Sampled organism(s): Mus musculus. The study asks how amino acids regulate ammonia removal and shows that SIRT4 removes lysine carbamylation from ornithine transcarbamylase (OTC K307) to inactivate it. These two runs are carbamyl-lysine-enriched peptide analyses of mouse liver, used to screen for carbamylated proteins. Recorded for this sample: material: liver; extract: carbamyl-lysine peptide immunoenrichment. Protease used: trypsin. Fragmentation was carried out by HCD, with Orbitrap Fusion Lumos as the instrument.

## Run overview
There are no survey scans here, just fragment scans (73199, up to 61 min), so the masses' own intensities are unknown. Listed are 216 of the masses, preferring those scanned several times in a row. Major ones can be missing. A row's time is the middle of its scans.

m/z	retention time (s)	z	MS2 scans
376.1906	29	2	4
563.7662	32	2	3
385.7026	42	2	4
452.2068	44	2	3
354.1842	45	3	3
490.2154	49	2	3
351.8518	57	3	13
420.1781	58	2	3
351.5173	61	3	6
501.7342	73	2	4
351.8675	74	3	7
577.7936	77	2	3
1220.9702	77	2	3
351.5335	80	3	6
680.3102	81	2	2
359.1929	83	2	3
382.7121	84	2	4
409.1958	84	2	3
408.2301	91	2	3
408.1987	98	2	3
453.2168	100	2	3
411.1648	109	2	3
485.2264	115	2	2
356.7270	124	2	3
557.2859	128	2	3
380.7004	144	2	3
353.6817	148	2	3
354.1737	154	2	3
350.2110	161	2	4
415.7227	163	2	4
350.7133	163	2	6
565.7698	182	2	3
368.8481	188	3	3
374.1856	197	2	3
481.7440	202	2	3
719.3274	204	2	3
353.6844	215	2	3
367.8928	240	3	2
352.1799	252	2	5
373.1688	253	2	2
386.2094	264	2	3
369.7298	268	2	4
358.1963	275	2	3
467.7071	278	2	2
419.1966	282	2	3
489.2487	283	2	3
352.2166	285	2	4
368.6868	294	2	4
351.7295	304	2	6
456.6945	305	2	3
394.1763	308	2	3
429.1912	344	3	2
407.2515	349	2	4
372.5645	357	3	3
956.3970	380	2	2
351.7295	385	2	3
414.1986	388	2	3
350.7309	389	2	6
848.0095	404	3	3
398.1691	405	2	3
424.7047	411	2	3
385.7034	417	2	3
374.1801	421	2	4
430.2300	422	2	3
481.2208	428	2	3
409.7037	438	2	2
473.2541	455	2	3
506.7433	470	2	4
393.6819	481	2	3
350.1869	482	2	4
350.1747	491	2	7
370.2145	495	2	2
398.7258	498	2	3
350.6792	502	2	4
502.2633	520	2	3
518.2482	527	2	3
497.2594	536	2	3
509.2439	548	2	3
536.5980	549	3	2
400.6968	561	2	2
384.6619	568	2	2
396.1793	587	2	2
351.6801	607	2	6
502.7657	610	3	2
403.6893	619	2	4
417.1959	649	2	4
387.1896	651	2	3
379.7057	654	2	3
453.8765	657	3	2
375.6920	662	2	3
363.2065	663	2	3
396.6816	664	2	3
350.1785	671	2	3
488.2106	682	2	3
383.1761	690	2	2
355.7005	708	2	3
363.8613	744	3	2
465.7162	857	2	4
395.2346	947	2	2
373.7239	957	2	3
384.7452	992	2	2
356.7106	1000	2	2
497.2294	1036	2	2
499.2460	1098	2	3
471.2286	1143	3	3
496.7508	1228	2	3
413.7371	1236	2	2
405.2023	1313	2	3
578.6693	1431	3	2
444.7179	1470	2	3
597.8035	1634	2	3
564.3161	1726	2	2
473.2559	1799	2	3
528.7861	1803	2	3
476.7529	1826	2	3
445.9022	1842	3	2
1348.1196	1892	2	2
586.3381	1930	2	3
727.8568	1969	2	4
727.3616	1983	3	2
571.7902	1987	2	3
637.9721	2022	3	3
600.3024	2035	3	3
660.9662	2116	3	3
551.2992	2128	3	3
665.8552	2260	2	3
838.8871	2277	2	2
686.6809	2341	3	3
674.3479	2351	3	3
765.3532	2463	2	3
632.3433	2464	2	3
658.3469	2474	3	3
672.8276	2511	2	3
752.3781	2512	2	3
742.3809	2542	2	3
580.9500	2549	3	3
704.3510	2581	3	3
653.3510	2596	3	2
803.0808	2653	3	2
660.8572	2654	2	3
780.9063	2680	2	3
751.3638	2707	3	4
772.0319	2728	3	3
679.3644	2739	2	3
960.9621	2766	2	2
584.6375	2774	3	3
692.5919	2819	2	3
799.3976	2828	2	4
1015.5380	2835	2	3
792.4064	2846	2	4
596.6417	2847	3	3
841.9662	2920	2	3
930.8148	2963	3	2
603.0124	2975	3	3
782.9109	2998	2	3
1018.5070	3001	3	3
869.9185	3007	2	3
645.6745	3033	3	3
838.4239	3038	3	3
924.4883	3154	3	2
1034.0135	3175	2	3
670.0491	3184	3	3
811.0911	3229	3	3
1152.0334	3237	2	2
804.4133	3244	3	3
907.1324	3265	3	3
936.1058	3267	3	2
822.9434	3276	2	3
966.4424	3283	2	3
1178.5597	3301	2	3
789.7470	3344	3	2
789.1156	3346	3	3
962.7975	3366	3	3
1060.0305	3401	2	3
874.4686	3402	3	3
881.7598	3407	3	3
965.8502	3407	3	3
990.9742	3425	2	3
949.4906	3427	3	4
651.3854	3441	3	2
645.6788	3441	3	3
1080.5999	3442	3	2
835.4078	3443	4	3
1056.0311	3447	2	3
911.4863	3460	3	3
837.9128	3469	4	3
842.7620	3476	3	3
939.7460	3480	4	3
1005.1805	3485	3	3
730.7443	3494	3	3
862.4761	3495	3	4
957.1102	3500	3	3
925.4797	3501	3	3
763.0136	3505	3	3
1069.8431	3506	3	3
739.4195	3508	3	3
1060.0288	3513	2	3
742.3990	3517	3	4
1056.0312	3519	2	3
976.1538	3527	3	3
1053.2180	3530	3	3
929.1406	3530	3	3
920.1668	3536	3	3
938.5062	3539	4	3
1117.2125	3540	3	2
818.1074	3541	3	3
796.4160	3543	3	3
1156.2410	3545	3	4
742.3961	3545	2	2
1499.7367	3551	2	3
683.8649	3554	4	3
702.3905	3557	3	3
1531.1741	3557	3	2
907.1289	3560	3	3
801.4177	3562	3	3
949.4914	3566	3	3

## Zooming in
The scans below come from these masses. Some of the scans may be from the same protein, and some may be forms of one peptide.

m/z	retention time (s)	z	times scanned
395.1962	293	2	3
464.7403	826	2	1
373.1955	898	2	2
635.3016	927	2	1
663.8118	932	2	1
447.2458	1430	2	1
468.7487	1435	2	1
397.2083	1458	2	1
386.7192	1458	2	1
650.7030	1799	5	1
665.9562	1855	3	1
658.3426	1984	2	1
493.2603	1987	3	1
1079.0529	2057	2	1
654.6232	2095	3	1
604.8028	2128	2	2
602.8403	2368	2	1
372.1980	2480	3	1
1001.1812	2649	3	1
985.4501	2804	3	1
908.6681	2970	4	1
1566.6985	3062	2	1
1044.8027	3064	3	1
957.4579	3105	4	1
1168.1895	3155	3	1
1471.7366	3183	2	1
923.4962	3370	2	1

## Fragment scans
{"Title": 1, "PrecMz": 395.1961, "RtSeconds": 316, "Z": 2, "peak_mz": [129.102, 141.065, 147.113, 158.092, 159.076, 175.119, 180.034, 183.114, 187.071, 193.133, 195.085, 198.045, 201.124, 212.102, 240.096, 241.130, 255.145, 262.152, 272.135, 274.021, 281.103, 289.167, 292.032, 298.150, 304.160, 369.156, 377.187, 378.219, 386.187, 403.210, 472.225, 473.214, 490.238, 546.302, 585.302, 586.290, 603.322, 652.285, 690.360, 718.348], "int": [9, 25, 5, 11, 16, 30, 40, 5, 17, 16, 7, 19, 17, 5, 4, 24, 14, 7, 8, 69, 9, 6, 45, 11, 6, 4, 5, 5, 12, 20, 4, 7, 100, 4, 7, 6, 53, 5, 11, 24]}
Peptide call: ADLSNNR (almost certain)
Source protein: Beta-glucuronidase (Gusb, P12265)
Peak labels: y(4) (490.238); y(5) (603.322); y(1) (175.119); y(6) (718.348); y(3) (403.210); internal LS (201.124); b(2) (187.071); a(2) (159.076); precursor-H2O++ (386.187); y(1)-NH3 (158.092); y(2)-NH3 (272.135); y(4)-NH3 (473.214); y(5)-H2O (585.302); y(5)-NH3 (586.290); y(2) (289.167); internal LS-H2O (183.114); y(4)-H2O (472.225)

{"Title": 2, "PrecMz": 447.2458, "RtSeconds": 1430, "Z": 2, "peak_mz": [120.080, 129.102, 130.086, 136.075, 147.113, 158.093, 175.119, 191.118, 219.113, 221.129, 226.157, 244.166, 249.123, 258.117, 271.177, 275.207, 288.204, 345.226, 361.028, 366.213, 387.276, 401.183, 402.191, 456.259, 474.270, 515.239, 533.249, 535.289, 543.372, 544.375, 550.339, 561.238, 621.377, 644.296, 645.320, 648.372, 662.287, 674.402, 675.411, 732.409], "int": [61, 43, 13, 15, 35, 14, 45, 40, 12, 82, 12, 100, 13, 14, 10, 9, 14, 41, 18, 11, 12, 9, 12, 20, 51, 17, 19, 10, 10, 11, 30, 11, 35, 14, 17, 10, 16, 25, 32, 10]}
Peptide call: GSQAYVLR (almost certain)
Source protein: Acyl-CoA dehydrogenase family member 11 (Acad11, Q80XL6)
Peak labels: y(1) (175.119); y(5) (621.377); y(4) (550.339); immonium Y (136.075); y(2) (288.204); y(1)-NH3 (158.093); y(3) (387.276); y(6)-NH3 (732.409); y(2)-NH3 (271.177)

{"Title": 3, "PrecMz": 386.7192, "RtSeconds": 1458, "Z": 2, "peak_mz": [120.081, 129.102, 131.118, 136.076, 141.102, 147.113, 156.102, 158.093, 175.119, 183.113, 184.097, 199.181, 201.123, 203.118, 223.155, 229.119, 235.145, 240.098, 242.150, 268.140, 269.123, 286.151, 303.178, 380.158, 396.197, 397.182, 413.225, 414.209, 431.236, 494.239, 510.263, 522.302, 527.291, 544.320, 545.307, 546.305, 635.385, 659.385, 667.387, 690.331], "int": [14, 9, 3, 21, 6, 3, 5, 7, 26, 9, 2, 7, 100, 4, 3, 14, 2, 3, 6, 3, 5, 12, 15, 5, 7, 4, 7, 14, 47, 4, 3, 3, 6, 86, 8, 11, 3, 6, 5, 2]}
Peptide call: DIINAAR (highly likely)
Source protein: Selenocysteine lyase (Scly, Q9JLI6)
Peak labels: a(2) (201.123); y(5) (544.320); y(4) (431.236); y(1) (175.119); b(2) (229.119); y(4)-NH3 (414.209); y(1)-NH3 (158.093); y(4)-H2O (413.225)

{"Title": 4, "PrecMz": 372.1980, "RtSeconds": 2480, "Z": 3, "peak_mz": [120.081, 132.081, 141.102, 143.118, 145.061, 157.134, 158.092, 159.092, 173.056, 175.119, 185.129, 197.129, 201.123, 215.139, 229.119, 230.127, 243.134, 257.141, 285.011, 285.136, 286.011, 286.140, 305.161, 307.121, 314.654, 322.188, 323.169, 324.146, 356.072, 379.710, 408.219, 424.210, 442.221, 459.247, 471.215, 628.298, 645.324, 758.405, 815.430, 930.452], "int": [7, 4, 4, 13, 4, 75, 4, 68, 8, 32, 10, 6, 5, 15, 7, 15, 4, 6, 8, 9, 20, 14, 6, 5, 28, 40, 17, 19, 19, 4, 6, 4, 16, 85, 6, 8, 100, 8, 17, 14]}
Peptide call: ALDGLWHFR (almost certain)
Source protein: Beta-glucuronidase (Gusb, P12265)
Peak labels: y(4) (645.324); y(3) (459.247); a(2) (157.134); immonium W (159.092); y(2) (322.188); y(1) (175.119); y(4)-NH3++ (314.654); internal WH (324.146); y(6) (815.430); y(4)++ (323.169); y(3)-NH3 (442.221); y(3)++ (230.127); y(7) (930.452); internal LDG (286.140); b(2) (185.129); internal HF (285.136); y(5) (758.405); y(4)-NH3 (628.298); internal DG (173.056); immonium F (120.081); internal LD (229.119); y(6)++ (408.219); internal HF-CO (257.141); y(2)-NH3 (305.161); internal WHF (471.215); internal LD-CO (201.123); internal DG-CO (145.061); y(1)-NH3 (158.092); y(5)++ (379.710)

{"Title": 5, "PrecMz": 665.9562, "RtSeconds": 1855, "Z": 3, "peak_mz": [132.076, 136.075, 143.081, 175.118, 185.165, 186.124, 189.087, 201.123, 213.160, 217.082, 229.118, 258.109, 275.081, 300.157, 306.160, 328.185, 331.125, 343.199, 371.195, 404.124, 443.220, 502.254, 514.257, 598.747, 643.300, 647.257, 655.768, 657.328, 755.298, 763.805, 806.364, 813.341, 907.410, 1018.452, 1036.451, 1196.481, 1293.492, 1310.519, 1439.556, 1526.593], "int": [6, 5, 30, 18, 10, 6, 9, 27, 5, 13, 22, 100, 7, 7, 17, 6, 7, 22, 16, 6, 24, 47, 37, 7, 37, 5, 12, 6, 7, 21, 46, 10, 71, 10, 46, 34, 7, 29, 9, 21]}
Peptide call: AADLVSENC(+57.02)ETYEAHMR (almost certain)
Source protein: Selenocysteine lyase (Scly, Q9JLI6)
Peak labels: b(3) (258.109); y(7) (907.410); y(8) (1036.451); y(6) (806.364); y(4) (514.257); y(5) (643.300); y(9) (1196.481); b(2) (143.081); y(10) (1310.519); internal DL-CO (201.123); y(3) (443.220); a(4) (343.199); internal DL (229.118); y(12) (1526.593); y(12)++ (763.805); y(1) (175.118); y(2) (306.160); b(4) (371.195); internal SE (217.082); y(10)++ (655.768); internal LV-CO (185.165); y(8)-H2O (1018.452); y(13)++ (813.341); y(11) (1439.556); internal SE-CO (189.087); internal ADL (300.157); y(9)++ (598.747); y(10)-NH3 (1293.492); y(12)-NH3++ (755.298); internal NC(+57.02) (275.081); internal SEN (331.125); internal DLV (328.185); internal ENC(+57.02) (404.124); immonium Y (136.075); y(10)-NH3++ (647.257); internal LV (213.160)

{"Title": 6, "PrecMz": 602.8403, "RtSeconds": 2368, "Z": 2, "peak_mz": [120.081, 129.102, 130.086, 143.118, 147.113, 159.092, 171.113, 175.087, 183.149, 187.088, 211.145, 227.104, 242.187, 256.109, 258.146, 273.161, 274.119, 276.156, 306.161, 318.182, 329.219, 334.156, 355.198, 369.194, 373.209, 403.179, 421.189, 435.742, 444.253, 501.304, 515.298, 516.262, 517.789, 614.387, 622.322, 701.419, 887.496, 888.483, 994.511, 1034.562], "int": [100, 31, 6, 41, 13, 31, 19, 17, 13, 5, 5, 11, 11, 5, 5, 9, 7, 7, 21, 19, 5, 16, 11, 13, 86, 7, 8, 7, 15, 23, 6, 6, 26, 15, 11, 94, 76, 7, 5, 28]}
Peptide call: GLFWSLKPEK (almost certain)
Source protein: Bile acid-CoA:amino acid N-acyltransferase (Baat, Q91X34)
Peak labels: immonium F (120.081); y(6) (701.419); y(3) (373.209); y(7) (887.496); a(2) (143.118); immonium W (159.092); y(1)-H2O (129.102); y(8) (1034.562); y(8)++ (517.789); y(4) (501.304); internal FW-CO (306.161); b(3) (318.182); b(2) (171.113); internal FW (334.156); y(7)++ (444.253); y(5) (614.387); y(1) (147.113); internal LK (242.187); internal PE (227.104); y(3)-H2O (355.198); internal FWS (421.189); internal FWS-H2O (403.179); internal WS (274.119); y(2) (276.156); y(7)-NH3++ (435.742); y(1)-NH3 (130.086); internal WSLK (515.298); internal WS-H2O (256.109); y(2)-H2O (258.146); internal SLK (329.219)

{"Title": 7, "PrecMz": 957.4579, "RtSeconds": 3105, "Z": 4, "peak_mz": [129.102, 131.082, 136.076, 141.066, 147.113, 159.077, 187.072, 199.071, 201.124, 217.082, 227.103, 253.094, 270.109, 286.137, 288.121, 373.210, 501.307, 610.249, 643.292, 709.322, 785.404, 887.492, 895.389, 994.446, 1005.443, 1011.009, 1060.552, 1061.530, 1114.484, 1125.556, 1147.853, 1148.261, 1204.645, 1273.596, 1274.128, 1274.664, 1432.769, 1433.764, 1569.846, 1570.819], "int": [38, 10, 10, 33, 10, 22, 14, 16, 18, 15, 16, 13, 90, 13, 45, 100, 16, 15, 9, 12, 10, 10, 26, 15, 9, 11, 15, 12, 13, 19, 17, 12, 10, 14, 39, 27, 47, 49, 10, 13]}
Against scan 6, the neutral mass is about 2622.14 Da heavier. The peaks in common include that scan's y(1), y(3), y(4) and y(7).
Peptide call: ASEVGEVDLEHDPSLGGDYMGVHPMGLFWSLKPEK (about even)
Source protein: Bile acid-CoA:amino acid N-acyltransferase (Baat, Q91X34), if the peptide is right
Peak labels: y(3) (373.210); b(3)-H2O (270.109); y(12) isotope (1433.764); y(12) (1432.769); b(3) (288.121); y(1)-H2O (129.102); b(2)-H2O (141.066); b(18)-H2O++ (895.389); b(2) (159.077); internal SL (201.124); internal SE-H2O (199.071); internal PE (227.103); y(4) (501.307); internal SE (217.082); internal GE (187.072); internal HD (253.094); immonium Y (136.076); y(13)++ (785.404); a(2) (131.082); y(1) (147.113); y(13) (1569.846); y(7) (887.492)

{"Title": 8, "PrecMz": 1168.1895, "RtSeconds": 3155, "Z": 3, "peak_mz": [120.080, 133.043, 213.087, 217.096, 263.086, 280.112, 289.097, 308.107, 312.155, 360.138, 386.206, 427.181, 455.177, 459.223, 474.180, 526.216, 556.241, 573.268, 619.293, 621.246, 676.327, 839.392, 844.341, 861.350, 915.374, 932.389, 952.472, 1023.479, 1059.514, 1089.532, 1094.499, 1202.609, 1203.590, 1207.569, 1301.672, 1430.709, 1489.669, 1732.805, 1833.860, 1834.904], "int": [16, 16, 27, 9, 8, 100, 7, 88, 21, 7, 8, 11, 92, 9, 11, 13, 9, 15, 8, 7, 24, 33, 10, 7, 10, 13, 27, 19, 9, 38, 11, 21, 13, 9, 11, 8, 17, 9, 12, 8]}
Peptide call: C(+57.02)FFAPDVFNC(+57.02)QAPDTGNMEVLHLYGSEQQK (highly likely)
Source protein: Acyl-CoA dehydrogenase family member 11 (Acad11, Q80XL6)
Peak labels: a(2) (280.112); b(3) (455.177); b(2) (308.107); y(9) (1089.532); y(7) (839.392); internal PD (213.087); y(8) (952.472); y(6) (676.327); internal PDV (312.155); y(10) (1202.609); y(18)++ (1023.479); a(1) (133.043); immonium F (120.080); internal PDVFN (573.268); b(4) (526.216); y(16) (1833.860); y(11) (1301.672); a(3) (427.181); internal PDVF (459.223); y(15) (1732.805); y(3)-NH3 (386.206); y(12) (1430.709); y(5) (619.293); internal C(+57.02)Q (289.097)

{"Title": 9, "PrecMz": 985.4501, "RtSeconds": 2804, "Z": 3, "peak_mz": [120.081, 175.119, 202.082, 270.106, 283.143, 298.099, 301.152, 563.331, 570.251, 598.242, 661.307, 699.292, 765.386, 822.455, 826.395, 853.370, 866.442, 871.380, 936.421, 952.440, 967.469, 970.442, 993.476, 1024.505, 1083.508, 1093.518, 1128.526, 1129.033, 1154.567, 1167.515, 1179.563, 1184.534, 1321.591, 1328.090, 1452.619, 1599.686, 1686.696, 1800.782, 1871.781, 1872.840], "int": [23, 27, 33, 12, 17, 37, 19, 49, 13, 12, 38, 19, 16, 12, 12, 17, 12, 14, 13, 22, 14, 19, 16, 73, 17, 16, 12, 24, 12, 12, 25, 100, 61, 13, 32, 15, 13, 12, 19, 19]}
Peptide call: NSVC(+57.02)HTATVIANSFMHC(+57.02)GTTSDQFLR (almost certain)
Source protein: 26S proteasome non-ATPase regulatory subunit 1 (Psmd1, Q3TXS7)
Peak labels: y(10) (1184.534); y(9) (1024.505); y(11) (1321.591); y(4) (563.331); y(11)++ (661.307); internal C(+57.02)H (298.099); b(2) (202.082); y(12) (1452.619); y(1) (175.119); y(20)++ isotope (1129.033); immonium F (120.081); b(9)-H2O (952.440); y(16) (1871.781); b(9) (970.442); b(3) (301.152); b(6) (699.292); b(3)-H2O (283.143); b(10) (1083.508); b(8)-H2O (853.370); y(6) (765.386); y(13) (1599.686); b(8) (871.380); y(8) (967.469); y(16)++ (936.421); y(7) (866.442); b(11) (1154.567); b(5) (598.242); y(15) (1800.782); y(10)-NH3 (1167.515); y(20)++ (1128.526)

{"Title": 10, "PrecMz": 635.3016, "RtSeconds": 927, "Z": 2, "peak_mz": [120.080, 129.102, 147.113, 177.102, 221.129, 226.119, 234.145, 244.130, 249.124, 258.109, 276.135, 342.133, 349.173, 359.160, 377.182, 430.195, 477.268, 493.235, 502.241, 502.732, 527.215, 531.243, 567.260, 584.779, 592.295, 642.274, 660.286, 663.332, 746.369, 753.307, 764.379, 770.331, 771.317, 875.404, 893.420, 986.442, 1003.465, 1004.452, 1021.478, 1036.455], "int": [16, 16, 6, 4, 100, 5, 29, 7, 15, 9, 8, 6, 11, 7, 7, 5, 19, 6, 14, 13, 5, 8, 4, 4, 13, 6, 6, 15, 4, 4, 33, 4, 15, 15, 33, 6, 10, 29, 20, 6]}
Peptide call: TFQETADKDSK (almost certain)
Source protein: Bile acid-CoA:amino acid N-acyltransferase (Baat, Q91X34)
Peak labels: a(2) (221.129); y(8) (893.420); y(7) (764.379); y(9)-NH3 (1004.452); y(2) (234.145); y(9) (1021.478); y(4) (477.268); y(1)-H2O (129.102); immonium F (120.080); y(8)-H2O (875.404); y(6) (663.332); b(2) (249.124); y(9)-H2O++ (502.241); y(9)-NH3++ (502.732); y(5) (592.295); y(3) (349.173); y(9)-H2O (1003.465); internal QE (258.109); internal FQ (276.135); b(3) (377.182); internal DK (244.130); y(1) (147.113); b(9) (1036.455); internal QETA (430.195); y(7)-H2O (746.369); y(10)++ (584.779)

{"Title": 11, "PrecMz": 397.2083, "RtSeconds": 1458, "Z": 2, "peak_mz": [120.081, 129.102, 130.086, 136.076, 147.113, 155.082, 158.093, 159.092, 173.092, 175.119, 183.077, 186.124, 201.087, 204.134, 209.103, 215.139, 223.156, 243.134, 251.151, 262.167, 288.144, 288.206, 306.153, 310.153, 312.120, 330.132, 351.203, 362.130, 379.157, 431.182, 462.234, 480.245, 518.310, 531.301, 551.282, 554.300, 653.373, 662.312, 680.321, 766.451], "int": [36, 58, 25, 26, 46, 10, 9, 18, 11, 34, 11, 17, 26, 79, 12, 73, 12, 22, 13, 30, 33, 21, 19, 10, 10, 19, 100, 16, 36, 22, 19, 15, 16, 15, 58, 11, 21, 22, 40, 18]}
Peptide call: LEAEFGK (almost certain)
Source protein: Selenocysteine lyase (Scly, Q9JLI6)
Peak labels: y(3) (351.203); y(2) (204.134); a(2) (215.139); y(5) (551.282); y(1)-H2O (129.102); y(1) (147.113); y(6) (680.321); immonium F (120.081); internal EA (201.087); y(1)-NH3 (130.086); b(2) (243.134); y(6)-H2O (662.312); y(4)-H2O (462.234); internal EAE (330.132); y(2)-H2O (186.124); y(4) (480.245); internal EA-CO (173.092); internal EA-H2O (183.077); internal EAE-H2O (312.120)

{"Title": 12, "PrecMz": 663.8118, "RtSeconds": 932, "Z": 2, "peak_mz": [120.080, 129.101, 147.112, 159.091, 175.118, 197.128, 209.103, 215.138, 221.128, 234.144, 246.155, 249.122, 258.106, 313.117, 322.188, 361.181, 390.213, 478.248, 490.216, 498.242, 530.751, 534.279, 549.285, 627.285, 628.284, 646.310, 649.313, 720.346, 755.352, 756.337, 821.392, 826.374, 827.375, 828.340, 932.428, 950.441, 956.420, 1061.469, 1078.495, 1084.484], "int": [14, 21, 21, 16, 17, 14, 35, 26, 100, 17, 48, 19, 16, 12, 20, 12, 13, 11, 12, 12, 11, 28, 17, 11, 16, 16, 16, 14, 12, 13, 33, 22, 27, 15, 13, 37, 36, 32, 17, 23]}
Relative to scan 10, this peptide measures about 57.02 Da heavier. Shared peaks include scan 10's b(2), y(1) and y(2). Moved by the same mass: scan 10's y(4) to 534.279, y(5) to 649.313, y(6) to 720.346, y(7) to 821.392, y(8) to 950.441.
Peptide call: TFQETADK(+57.02)DSK (more likely than not)
Source protein: Bile acid-CoA:amino acid N-acyltransferase (Baat, Q91X34), if the peptide is right
Peak labels: a(2) (221.128); y(8) (950.441); y(7) (821.392); y(9)-NH3 (1061.469); y(4) (534.279); y(1) (147.112); y(1)-H2O (129.101); b(2) (249.122); y(9) (1078.495); y(2) (234.144); y(5) (649.313); internal QE (258.106); immonium F (120.080); y(6) (720.346); y(8)-H2O (932.428); y(9)-H2O++ (530.751)

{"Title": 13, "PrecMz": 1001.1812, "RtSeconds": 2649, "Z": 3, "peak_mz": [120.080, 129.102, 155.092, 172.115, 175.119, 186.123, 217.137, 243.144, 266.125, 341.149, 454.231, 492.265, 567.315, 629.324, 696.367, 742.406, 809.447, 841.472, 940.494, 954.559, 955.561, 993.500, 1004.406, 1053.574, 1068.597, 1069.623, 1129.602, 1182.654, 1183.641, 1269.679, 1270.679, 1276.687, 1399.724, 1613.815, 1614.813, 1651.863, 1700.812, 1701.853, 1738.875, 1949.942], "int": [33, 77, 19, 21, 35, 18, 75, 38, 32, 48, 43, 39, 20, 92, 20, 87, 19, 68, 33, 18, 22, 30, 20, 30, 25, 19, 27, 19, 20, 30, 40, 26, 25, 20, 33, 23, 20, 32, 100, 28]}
Peptide call: MIGGKPQDIIFTSGGTESNNLVIHSMVR (highly likely)
Source protein: Selenocysteine lyase (Scly, Q9JLI6)
Peak labels: y(5) (629.324); y(6) (742.406); a(2) (217.137); y(7) (841.472); internal PQD (341.149); internal PQDI (454.231); y(11) isotope (1270.679); y(4) (492.265); internal GGK (243.144); y(1) (175.119); y(15) isotope (1614.813); immonium F (120.080); b(9) (940.494); b(10) (1053.574); y(11) (1269.679); y(9) (1068.597); y(8) isotope (955.561); y(15) (1613.815); internal PQDII (567.315); y(16) (1700.812); b(11)-NH3 (1183.641); y(10) (1182.654); y(8) (954.559); internal GK (186.123)

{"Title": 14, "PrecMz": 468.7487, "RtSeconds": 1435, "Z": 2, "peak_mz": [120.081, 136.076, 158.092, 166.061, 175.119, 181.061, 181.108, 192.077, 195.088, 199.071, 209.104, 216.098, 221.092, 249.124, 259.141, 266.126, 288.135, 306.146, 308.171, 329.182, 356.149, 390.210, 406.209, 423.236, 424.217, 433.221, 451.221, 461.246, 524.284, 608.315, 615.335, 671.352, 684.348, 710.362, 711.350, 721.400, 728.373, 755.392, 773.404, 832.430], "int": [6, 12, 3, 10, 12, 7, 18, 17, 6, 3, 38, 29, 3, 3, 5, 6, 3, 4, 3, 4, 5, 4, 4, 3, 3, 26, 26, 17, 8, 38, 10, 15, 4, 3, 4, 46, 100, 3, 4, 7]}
Peptide call: SQLFAQSR (almost certain)
Source protein: Acyl-CoA dehydrogenase family member 11 (Acad11, Q80XL6)
Peak labels: y(6) (721.400); y(5) (608.315); b(2) (216.098); y(4) (461.246); y(1) (175.119); y(7)-NH3 (832.430); immonium F (120.081); y(3) (390.210); b(3) (329.182); y(1)-NH3 (158.092); b(2)-NH3 (199.071)
Probable second peptide in the scan: AHGFTFTR/2 at m/z 468.74, with b(2) (209.104); b(3) (266.126); y(3) (423.236); y(4) (524.284); y(5) (671.352); y(6) (728.373)

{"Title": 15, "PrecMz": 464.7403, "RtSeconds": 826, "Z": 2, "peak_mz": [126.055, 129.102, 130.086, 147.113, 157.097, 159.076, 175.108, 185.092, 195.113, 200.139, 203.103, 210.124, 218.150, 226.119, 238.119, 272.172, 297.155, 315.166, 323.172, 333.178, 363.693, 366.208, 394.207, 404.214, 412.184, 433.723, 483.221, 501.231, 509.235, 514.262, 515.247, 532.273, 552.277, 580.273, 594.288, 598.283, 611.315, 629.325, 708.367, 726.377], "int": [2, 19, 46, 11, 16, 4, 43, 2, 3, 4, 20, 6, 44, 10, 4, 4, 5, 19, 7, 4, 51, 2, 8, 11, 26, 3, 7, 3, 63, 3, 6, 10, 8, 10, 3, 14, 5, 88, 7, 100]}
Peptide call: TTPPQADAK (almost certain)
Source protein: Acyl-CoA dehydrogenase family member 11 (Acad11, Q80XL6)
Peak labels: y(7) (726.377); y(6) (629.325); internal PPQAD (509.235); y(7)++ (363.693); y(1)-NH3 (130.086); y(2) (218.150); a(2) (175.108); internal PQAD (412.184); b(2) (203.103); y(1)-H2O (129.102); y(6)++ (315.166); y(1) (147.113); y(4) (404.214); internal PQ (226.119); internal PPQADA (580.273); y(5) (532.273); internal PPQA (394.207); internal PQADA (483.221); internal PPQ (323.172); y(7)-H2O (708.367); y(5)-NH3 (515.247); internal PQA (297.155); y(6)-H2O (611.315); y(3) (333.178); y(2)-H2O (200.139); y(5)-H2O (514.262); internal PP (195.113); b(2)-H2O (185.092)

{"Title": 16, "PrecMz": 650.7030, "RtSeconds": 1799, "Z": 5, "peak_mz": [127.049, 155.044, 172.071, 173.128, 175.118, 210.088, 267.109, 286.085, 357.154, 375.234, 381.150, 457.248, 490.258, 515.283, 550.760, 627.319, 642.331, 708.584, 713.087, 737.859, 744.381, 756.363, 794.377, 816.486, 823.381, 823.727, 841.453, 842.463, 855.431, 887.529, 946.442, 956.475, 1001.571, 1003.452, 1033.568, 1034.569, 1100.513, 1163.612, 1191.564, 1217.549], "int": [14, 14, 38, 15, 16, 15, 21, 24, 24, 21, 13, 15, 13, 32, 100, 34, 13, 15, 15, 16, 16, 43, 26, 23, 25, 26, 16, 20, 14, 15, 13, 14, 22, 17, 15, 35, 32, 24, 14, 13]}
Peptide call: GNMVDQHSPEEGTRPHFITC(+57.02)TVEHDSIR (highly likely)
Source protein: Selenocysteine lyase (Scly, Q9JLI6)
Peak labels: y(6) (756.363); b(2) (172.071); y(5) (627.319); y(20)+++ (794.377); y(21)+++ (823.381); b(3)-NH3 (286.085); y(3) (375.234); y(1) (175.118); y(8) (956.475); b(2)-NH3 (155.044); y(7) (855.431); y(10) (1217.549); internal DQH (381.150); y(4) (490.258)

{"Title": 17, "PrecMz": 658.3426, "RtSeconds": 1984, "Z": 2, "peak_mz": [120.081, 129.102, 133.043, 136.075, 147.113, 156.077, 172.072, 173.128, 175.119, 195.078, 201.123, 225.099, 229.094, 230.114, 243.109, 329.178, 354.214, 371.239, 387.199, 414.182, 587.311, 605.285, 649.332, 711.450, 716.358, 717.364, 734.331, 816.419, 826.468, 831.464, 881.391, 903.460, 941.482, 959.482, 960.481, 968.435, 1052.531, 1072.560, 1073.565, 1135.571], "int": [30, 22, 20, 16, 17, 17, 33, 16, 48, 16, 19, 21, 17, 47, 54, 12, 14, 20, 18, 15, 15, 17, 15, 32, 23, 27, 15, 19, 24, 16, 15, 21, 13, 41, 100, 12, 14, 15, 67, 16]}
Peptide call: NGALGSVESLPDR at M+1 (highly likely)
Source protein: Selenocysteine lyase (Scly, Q9JLI6)
Peak labels: y(9) isotope (960.481); y(10) isotope (1073.565); b(3) (243.109); y(1) (175.119); y(9) (959.482); b(2) (172.072); y(6) isotope (717.364); y(6) (716.358); b(3)-H2O (225.099); y(3) (387.199); y(5) (587.311); y(10) (1072.560)

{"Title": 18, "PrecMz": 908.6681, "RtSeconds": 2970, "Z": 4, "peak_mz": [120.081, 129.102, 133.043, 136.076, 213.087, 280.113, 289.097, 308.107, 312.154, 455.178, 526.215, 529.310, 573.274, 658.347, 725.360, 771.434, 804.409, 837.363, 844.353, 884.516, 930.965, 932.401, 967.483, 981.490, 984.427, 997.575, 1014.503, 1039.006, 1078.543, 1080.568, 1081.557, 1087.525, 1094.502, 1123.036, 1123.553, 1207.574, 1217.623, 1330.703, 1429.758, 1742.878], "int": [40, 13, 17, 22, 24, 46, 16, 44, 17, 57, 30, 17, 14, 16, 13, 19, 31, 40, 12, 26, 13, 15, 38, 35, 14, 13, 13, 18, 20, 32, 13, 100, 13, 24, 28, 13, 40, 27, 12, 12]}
Peptide call: C(+57.02)FFAPDVFNC(+57.02)QAPDTGNMEVLHLYGSEQQKK at M+1 (almost certain)
Source protein: Acyl-CoA dehydrogenase family member 11 (Acad11, Q80XL6)
Peak labels: y(19)++ (1087.525); b(3) (455.178); a(2) (280.113); b(2) (308.107); b(7) (837.363); immonium F (120.081); y(10) (1217.623); y(8) (967.483); y(17)++ (981.490); y(9) (1080.568); y(7) (804.409); b(4) (526.215); y(11) (1330.703); y(20)++ (1123.036); internal PD (213.087); immonium Y (136.076); y(19)-H2O++ (1078.543); y(18)++ (1039.006); a(1) (133.043); internal PDV (312.154); internal C(+57.02)Q (289.097); b(8) (984.427); y(1)-H2O (129.102); y(19)+++ (725.360); y(16)++ (930.965); y(12) (1429.758)

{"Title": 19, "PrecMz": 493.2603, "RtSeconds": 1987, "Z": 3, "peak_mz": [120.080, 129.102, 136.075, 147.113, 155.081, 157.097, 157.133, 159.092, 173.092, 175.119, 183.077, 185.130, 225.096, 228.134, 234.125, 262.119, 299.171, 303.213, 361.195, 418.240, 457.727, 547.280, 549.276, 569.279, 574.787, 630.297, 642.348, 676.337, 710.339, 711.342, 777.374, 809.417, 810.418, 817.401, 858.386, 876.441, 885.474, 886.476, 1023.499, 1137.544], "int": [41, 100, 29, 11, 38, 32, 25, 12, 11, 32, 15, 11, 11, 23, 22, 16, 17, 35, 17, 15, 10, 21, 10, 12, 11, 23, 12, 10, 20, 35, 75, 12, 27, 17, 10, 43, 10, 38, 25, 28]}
Peptide call: GVAINFVTEEDKR (almost certain)
Source protein: Eukaryotic initiation factor 4A-II (Eif4a2, P10630)
Peak labels: a(2) (129.102); y(6) (777.374); y(7) (876.441); immonium F (120.080); y(2) (303.213); y(1) (175.119); b(2) (157.097); y(9) (1137.544); internal AI-CO (157.133); b(3) (228.134); internal NF-CO (234.125); y(4) (547.280); internal AIN (299.171); internal NF (262.119); y(3) (418.240); y(9)++ (569.279); internal AI (185.130)

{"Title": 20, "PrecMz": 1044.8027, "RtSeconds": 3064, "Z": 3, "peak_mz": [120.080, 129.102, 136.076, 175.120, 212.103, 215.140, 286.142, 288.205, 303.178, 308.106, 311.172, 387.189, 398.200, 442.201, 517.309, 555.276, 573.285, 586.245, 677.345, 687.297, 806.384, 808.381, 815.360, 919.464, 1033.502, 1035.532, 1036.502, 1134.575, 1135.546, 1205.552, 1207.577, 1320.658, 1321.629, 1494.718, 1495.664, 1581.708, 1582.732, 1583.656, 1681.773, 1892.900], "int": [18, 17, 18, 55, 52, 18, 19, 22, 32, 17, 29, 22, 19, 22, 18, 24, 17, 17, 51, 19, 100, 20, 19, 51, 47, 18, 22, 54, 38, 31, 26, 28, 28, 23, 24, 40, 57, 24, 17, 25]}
Peptide call: GDITSVFC(+57.02)MTEPNVSSSDATNIEC(+57.02)TIQR (highly likely)
Source protein: Acyl-CoA dehydrogenase family member 11 (Acad11, Q80XL6)
Peak labels: y(6) (806.384); y(1) (175.120); y(9) (1134.575); internal PN (212.103); y(5) (677.345); y(7) (919.464); y(8) (1033.502); y(14) (1581.708); y(2) (303.178); internal PNV (311.172); b(6)-H2O (555.276); b(4) (387.189); b(3) (286.142); immonium F (120.080); internal IT (215.140); y(4) (517.309); b(6) (573.285); internal FC(+57.02) (308.106)

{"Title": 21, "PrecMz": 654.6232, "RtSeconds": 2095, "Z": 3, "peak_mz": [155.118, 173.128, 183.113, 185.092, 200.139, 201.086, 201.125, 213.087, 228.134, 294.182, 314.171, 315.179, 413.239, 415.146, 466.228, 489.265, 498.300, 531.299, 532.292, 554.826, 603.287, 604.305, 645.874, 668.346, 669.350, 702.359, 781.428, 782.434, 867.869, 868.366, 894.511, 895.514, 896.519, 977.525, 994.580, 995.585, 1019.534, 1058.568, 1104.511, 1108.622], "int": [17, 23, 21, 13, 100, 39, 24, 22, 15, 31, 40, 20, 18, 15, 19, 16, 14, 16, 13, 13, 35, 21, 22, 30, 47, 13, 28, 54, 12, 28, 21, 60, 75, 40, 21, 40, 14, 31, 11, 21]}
Peptide call: NLPDSDSEEC(+57.02)LVHGDFK (highly likely)
Source protein: Acyl-CoA dehydrogenase family member 11 (Acad11, Q80XL6)
Peak labels: a(2) (200.139); y(5) (603.287); y(2) (294.182); y(4) (466.228); b(2) (228.134); internal PDSD (415.146); y(6) (702.359); y(15)++ (867.869); y(9) (1104.511)
Probable second peptide in the scan: EALVILHENIR/2 at m/z 653.88, with b(2) (201.086); b(3) (314.171); b(4) (413.239); y(5) (668.346); y(6) (781.428); y(7) (894.511)

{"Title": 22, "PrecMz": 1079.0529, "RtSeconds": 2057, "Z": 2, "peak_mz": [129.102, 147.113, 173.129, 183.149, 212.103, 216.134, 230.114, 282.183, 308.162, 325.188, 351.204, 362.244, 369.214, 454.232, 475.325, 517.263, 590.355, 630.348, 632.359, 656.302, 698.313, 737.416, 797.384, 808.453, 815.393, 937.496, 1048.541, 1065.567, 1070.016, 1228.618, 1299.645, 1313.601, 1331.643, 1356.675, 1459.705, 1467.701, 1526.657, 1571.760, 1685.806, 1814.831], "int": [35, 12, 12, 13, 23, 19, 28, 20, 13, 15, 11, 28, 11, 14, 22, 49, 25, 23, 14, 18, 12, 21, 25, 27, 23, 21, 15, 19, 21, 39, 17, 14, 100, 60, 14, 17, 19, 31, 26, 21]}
Peptide call: TVGTPIASVPGSTNTGTVPGSEK (about even)
Source protein: 26S proteasome non-ATPase regulatory subunit 1 (Psmd1, Q3TXS7), if the peptide is right
Peak labels: y(14) (1331.643); y(5) (517.263); y(1)-H2O (129.102); y(17)-NH3 (1571.760); b(9)-H2O (808.453); internal PIA (282.183); a(2) (173.129); y(1) (147.113); internal GTPI (369.214)

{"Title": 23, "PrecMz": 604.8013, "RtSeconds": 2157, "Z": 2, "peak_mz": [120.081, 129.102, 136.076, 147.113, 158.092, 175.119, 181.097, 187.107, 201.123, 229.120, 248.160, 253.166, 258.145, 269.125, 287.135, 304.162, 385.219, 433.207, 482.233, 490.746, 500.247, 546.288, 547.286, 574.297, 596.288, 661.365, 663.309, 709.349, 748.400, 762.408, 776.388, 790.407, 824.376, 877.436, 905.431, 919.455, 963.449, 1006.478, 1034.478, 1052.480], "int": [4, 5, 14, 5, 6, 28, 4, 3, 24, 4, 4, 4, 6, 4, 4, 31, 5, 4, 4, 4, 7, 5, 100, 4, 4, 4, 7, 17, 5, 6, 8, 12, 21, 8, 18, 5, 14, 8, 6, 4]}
Peptide call: DIRDYLEER (almost certain)
Source protein: Selenocysteine lyase (Scly, Q9JLI6)
Peak labels: y(8)++ (547.286); y(2) (304.162); y(1) (175.119); a(2) (201.123); y(6) (824.376); b(7) (905.431); y(5) (709.349); y(7)-NH3 (963.449); immonium Y (136.076); a(7) (877.436); b(6) (776.388); a(8) (1006.478); b(4) (500.247); b(5) (663.309); y(1)-NH3 (158.092); b(8) (1034.478); b(3) (385.219); a(6) (748.400); y(4) (546.288); b(2) (229.120); precursor-NH3++ (596.288); y(7)++ (490.746); y(3) (433.207); b(4)-H2O (482.233); y(2)-NH3 (287.135)

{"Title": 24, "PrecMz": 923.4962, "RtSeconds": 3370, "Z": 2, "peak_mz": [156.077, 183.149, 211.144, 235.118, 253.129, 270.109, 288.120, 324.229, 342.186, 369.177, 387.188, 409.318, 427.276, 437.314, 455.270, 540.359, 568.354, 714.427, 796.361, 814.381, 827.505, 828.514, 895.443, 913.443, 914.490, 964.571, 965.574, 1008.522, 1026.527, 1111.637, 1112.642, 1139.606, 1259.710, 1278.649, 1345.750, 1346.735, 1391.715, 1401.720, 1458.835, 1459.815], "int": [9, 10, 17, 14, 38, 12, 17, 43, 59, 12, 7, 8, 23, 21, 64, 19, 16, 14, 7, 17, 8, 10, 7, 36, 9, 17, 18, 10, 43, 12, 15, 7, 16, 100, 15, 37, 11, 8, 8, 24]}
Peptide call: MPILIPSLSWGGEVIPH (more likely than not)
Source protein: Bile acid-CoA:amino acid N-acyltransferase (Baat, Q91X34), if the peptide is right
Peak labels: y(12) (1278.649); b(4) (455.270); b(3) (342.186); internal PIL (324.229); y(2) (253.129); a(4) (427.276); internal PILI (437.314); a(5) (540.359); b(5) (568.354); y(2)-H2O (235.118); y(13) (1391.715); y(1) (156.077); precursor-H2O++ (914.490)

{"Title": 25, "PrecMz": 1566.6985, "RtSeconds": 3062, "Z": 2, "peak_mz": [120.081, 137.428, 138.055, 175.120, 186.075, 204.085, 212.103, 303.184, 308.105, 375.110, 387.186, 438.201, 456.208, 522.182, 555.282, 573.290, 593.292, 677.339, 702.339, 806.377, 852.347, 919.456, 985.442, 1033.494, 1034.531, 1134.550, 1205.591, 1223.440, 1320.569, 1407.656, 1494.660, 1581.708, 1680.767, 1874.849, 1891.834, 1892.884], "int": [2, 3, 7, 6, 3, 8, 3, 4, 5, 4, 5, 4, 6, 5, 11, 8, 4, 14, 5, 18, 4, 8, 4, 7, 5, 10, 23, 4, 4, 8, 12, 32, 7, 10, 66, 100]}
The same neutral mass as scan 20, in a different charge state and at about the same time. Recurring here: scan 20's b(6), y(1), y(5), y(6), y(7), y(8), y(9) and y(14).
Peptide call: GDITSVFC(+57.02)MTEPNVSSSDATNIEC(+57.02)TIQR (highly likely)
Source protein: Acyl-CoA dehydrogenase family member 11 (Acad11, Q80XL6)
Peak labels: y(17) (1891.834); y(14) (1581.708); y(10) (1205.591); y(6) (806.377); y(5) (677.339); y(13) (1494.660); b(6)-H2O (555.282); y(9) (1134.550); y(17)-NH3 (1874.849); b(6) (573.290); y(7) (919.456); y(12) (1407.656); y(15) (1680.767); y(8) (1033.494); y(1) (175.120); b(5)-H2O (456.208); b(4) (387.186); internal FC(+57.02) (308.105); b(7)-H2O (702.339); b(12)-H2O (1320.569); internal PN (212.103); immonium F (120.081)

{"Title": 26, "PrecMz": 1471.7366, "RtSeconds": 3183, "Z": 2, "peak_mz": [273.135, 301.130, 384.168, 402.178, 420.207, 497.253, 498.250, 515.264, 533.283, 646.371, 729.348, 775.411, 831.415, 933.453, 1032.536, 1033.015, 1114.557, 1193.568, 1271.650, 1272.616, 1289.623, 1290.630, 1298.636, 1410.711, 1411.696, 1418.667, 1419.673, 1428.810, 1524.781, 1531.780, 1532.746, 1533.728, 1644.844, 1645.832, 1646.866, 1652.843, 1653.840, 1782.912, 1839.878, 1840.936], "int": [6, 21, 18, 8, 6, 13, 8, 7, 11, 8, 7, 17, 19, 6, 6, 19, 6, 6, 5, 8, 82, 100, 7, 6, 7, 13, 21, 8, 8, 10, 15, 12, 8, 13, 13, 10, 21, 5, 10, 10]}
Peptide call: NWTLLSYPGAGHLIEPPYTPLC(+57.02)Q(+0.98)ASR (more likely than not) or NWTLLSYPGAGHLIEPPYTPLC(+57.02)QASR at M+1 (less likely)
Either deamidation, or the instrument picked a heavier isotope.
Source protein: Bile acid-CoA:amino acid N-acyltransferase (Baat, Q91X34)
Peak labels, assuming the first: y(11) (1290.630); b(2) (301.130); y(12) (1419.673); b(15) isotope (1653.840); y(19)++ (1033.015); b(3)-H2O (384.168); y(13) (1532.746); b(4)-H2O (497.253); y(14) (1645.832); internal PGAGHL (533.283); b(15) (1652.843); y(16) (1839.878); y(11)-H2O (1272.616); b(3) (402.178); b(4) (515.264); y(8) (933.453); y(20)++ (1114.557); b(13) (1410.711); a(2) (273.135); y(10) (1193.568); y(15) (1782.912)

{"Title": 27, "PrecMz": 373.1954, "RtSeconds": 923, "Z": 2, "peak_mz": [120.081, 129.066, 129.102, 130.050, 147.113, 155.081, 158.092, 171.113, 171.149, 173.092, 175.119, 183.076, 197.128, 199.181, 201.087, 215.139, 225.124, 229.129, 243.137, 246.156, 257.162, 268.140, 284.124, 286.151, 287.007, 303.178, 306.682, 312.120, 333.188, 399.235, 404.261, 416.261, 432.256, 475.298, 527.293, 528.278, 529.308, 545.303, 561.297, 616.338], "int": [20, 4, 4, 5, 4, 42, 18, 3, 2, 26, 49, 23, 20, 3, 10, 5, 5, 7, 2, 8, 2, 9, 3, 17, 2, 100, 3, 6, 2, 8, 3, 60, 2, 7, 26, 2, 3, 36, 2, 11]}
Peptide call: EAELGAR (almost certain)
Source protein: Polyadenylate-binding protein 1 (Pabpc1, P29341) (or a close relative)
Peak labels: y(3) (303.178); y(4) (416.261); y(1) (175.119); y(5) (545.303); y(5)-H2O (527.293); a(2) (173.092); b(2)-H2O (183.076); y(1)-NH3 (158.092); y(3)-NH3 (286.151); y(6) (616.338); b(2) (201.087); y(2) (246.156); y(4)-NH3 (399.235); y(2)-NH3 (229.129); b(3)-H2O (312.120); internal GA (129.066); internal LG (171.113); y(5)-NH3 (528.278)

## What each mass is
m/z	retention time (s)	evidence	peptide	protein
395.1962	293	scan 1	ADLSNNR	Gusb
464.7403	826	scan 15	TTPPQADAK	Acad11
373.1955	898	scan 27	EAELGAR	Pabpc1 (or a close relative)
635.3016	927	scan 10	TFQETADKDSK	Baat
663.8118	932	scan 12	TFQETADK(+57.02)DSK (uncertain)	Baat, if the peptide is right
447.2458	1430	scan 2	GSQAYVLR	Acad11
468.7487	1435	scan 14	SQLFAQSR	Acad11
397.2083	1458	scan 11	LEAEFGK	Scly
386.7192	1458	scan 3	DIINAAR	Scly
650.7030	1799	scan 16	GNMVDQHSPEEGTRPHFITC(+57.02)TVEHDSIR	Scly
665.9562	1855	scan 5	AADLVSENC(+57.02)ETYEAHMR	Scly
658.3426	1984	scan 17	NGALGSVESLPDR at M+1	Scly
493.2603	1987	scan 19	GVAINFVTEEDKR	Eif4a2
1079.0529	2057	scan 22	TVGTPIASVPGSTNTGTVPGSEK (uncertain)	Psmd1, if the peptide is right
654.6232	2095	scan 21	NLPDSDSEEC(+57.02)LVHGDFK	Acad11
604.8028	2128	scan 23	DIRDYLEER	Scly
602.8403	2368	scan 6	GLFWSLKPEK	Baat
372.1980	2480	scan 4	ALDGLWHFR	Gusb
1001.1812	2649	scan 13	MIGGKPQDIIFTSGGTESNNLVIHSMVR	Scly
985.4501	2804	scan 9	NSVC(+57.02)HTATVIANSFMHC(+57.02)GTTSDQFLR	Psmd1
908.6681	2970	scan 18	C(+57.02)FFAPDVFNC(+57.02)QAPDTGNMEVLHLYGSEQQKK at M+1	Acad11
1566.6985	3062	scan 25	GDITSVFC(+57.02)MTEPNVSSSDATNIEC(+57.02)TIQR	Acad11
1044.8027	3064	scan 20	GDITSVFC(+57.02)MTEPNVSSSDATNIEC(+57.02)TIQR	Acad11
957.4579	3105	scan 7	ASEVGEVDLEHDPSLGGDYMGVHPMGLFWSLKPEK (uncertain)	Baat, if the peptide is right
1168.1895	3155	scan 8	C(+57.02)FFAPDVFNC(+57.02)QAPDTGNMEVLHLYGSEQQK	Acad11
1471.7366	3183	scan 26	NWTLLSYPGAGHLIEPPYTPLC(+57.02)Q(+0.98)ASR (uncertain)	Baat
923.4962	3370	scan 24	MPILIPSLSWGGEVIPH (uncertain)	Baat, if the peptide is right

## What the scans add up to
- Scans 1 and 4: 2 peptides of Beta-glucuronidase (Gusb, P12265). These scans cover residues 40-55 of its 648 residues.
- Scans 2, 8, 14, 15, 18, 20, 21 and 25: 7 peptides of Acyl-CoA dehydrogenase family member 11 (Acad11, Q80XL6). These scans cover residues 61-68, 206-222, 360-376, 458-488 and 497-524 of its 779 residues.
- Scans 3, 5, 11, 13, 16, 17 and 23: 7 peptides of Selenocysteine lyase (Scly, Q9JLI6). These scans cover residues 6-18, 61-67, 73-100, 110-137 and 296-328 of its 432 residues.
- Scans 6, 10 and 26: 3 peptides of Bile acid-CoA:amino acid N-acyltransferase (Baat, Q91X34). These scans cover residues 77-86, 298-308 and 351-376 of its 420 residues. Scans 7, 12 and 24 may belong here too.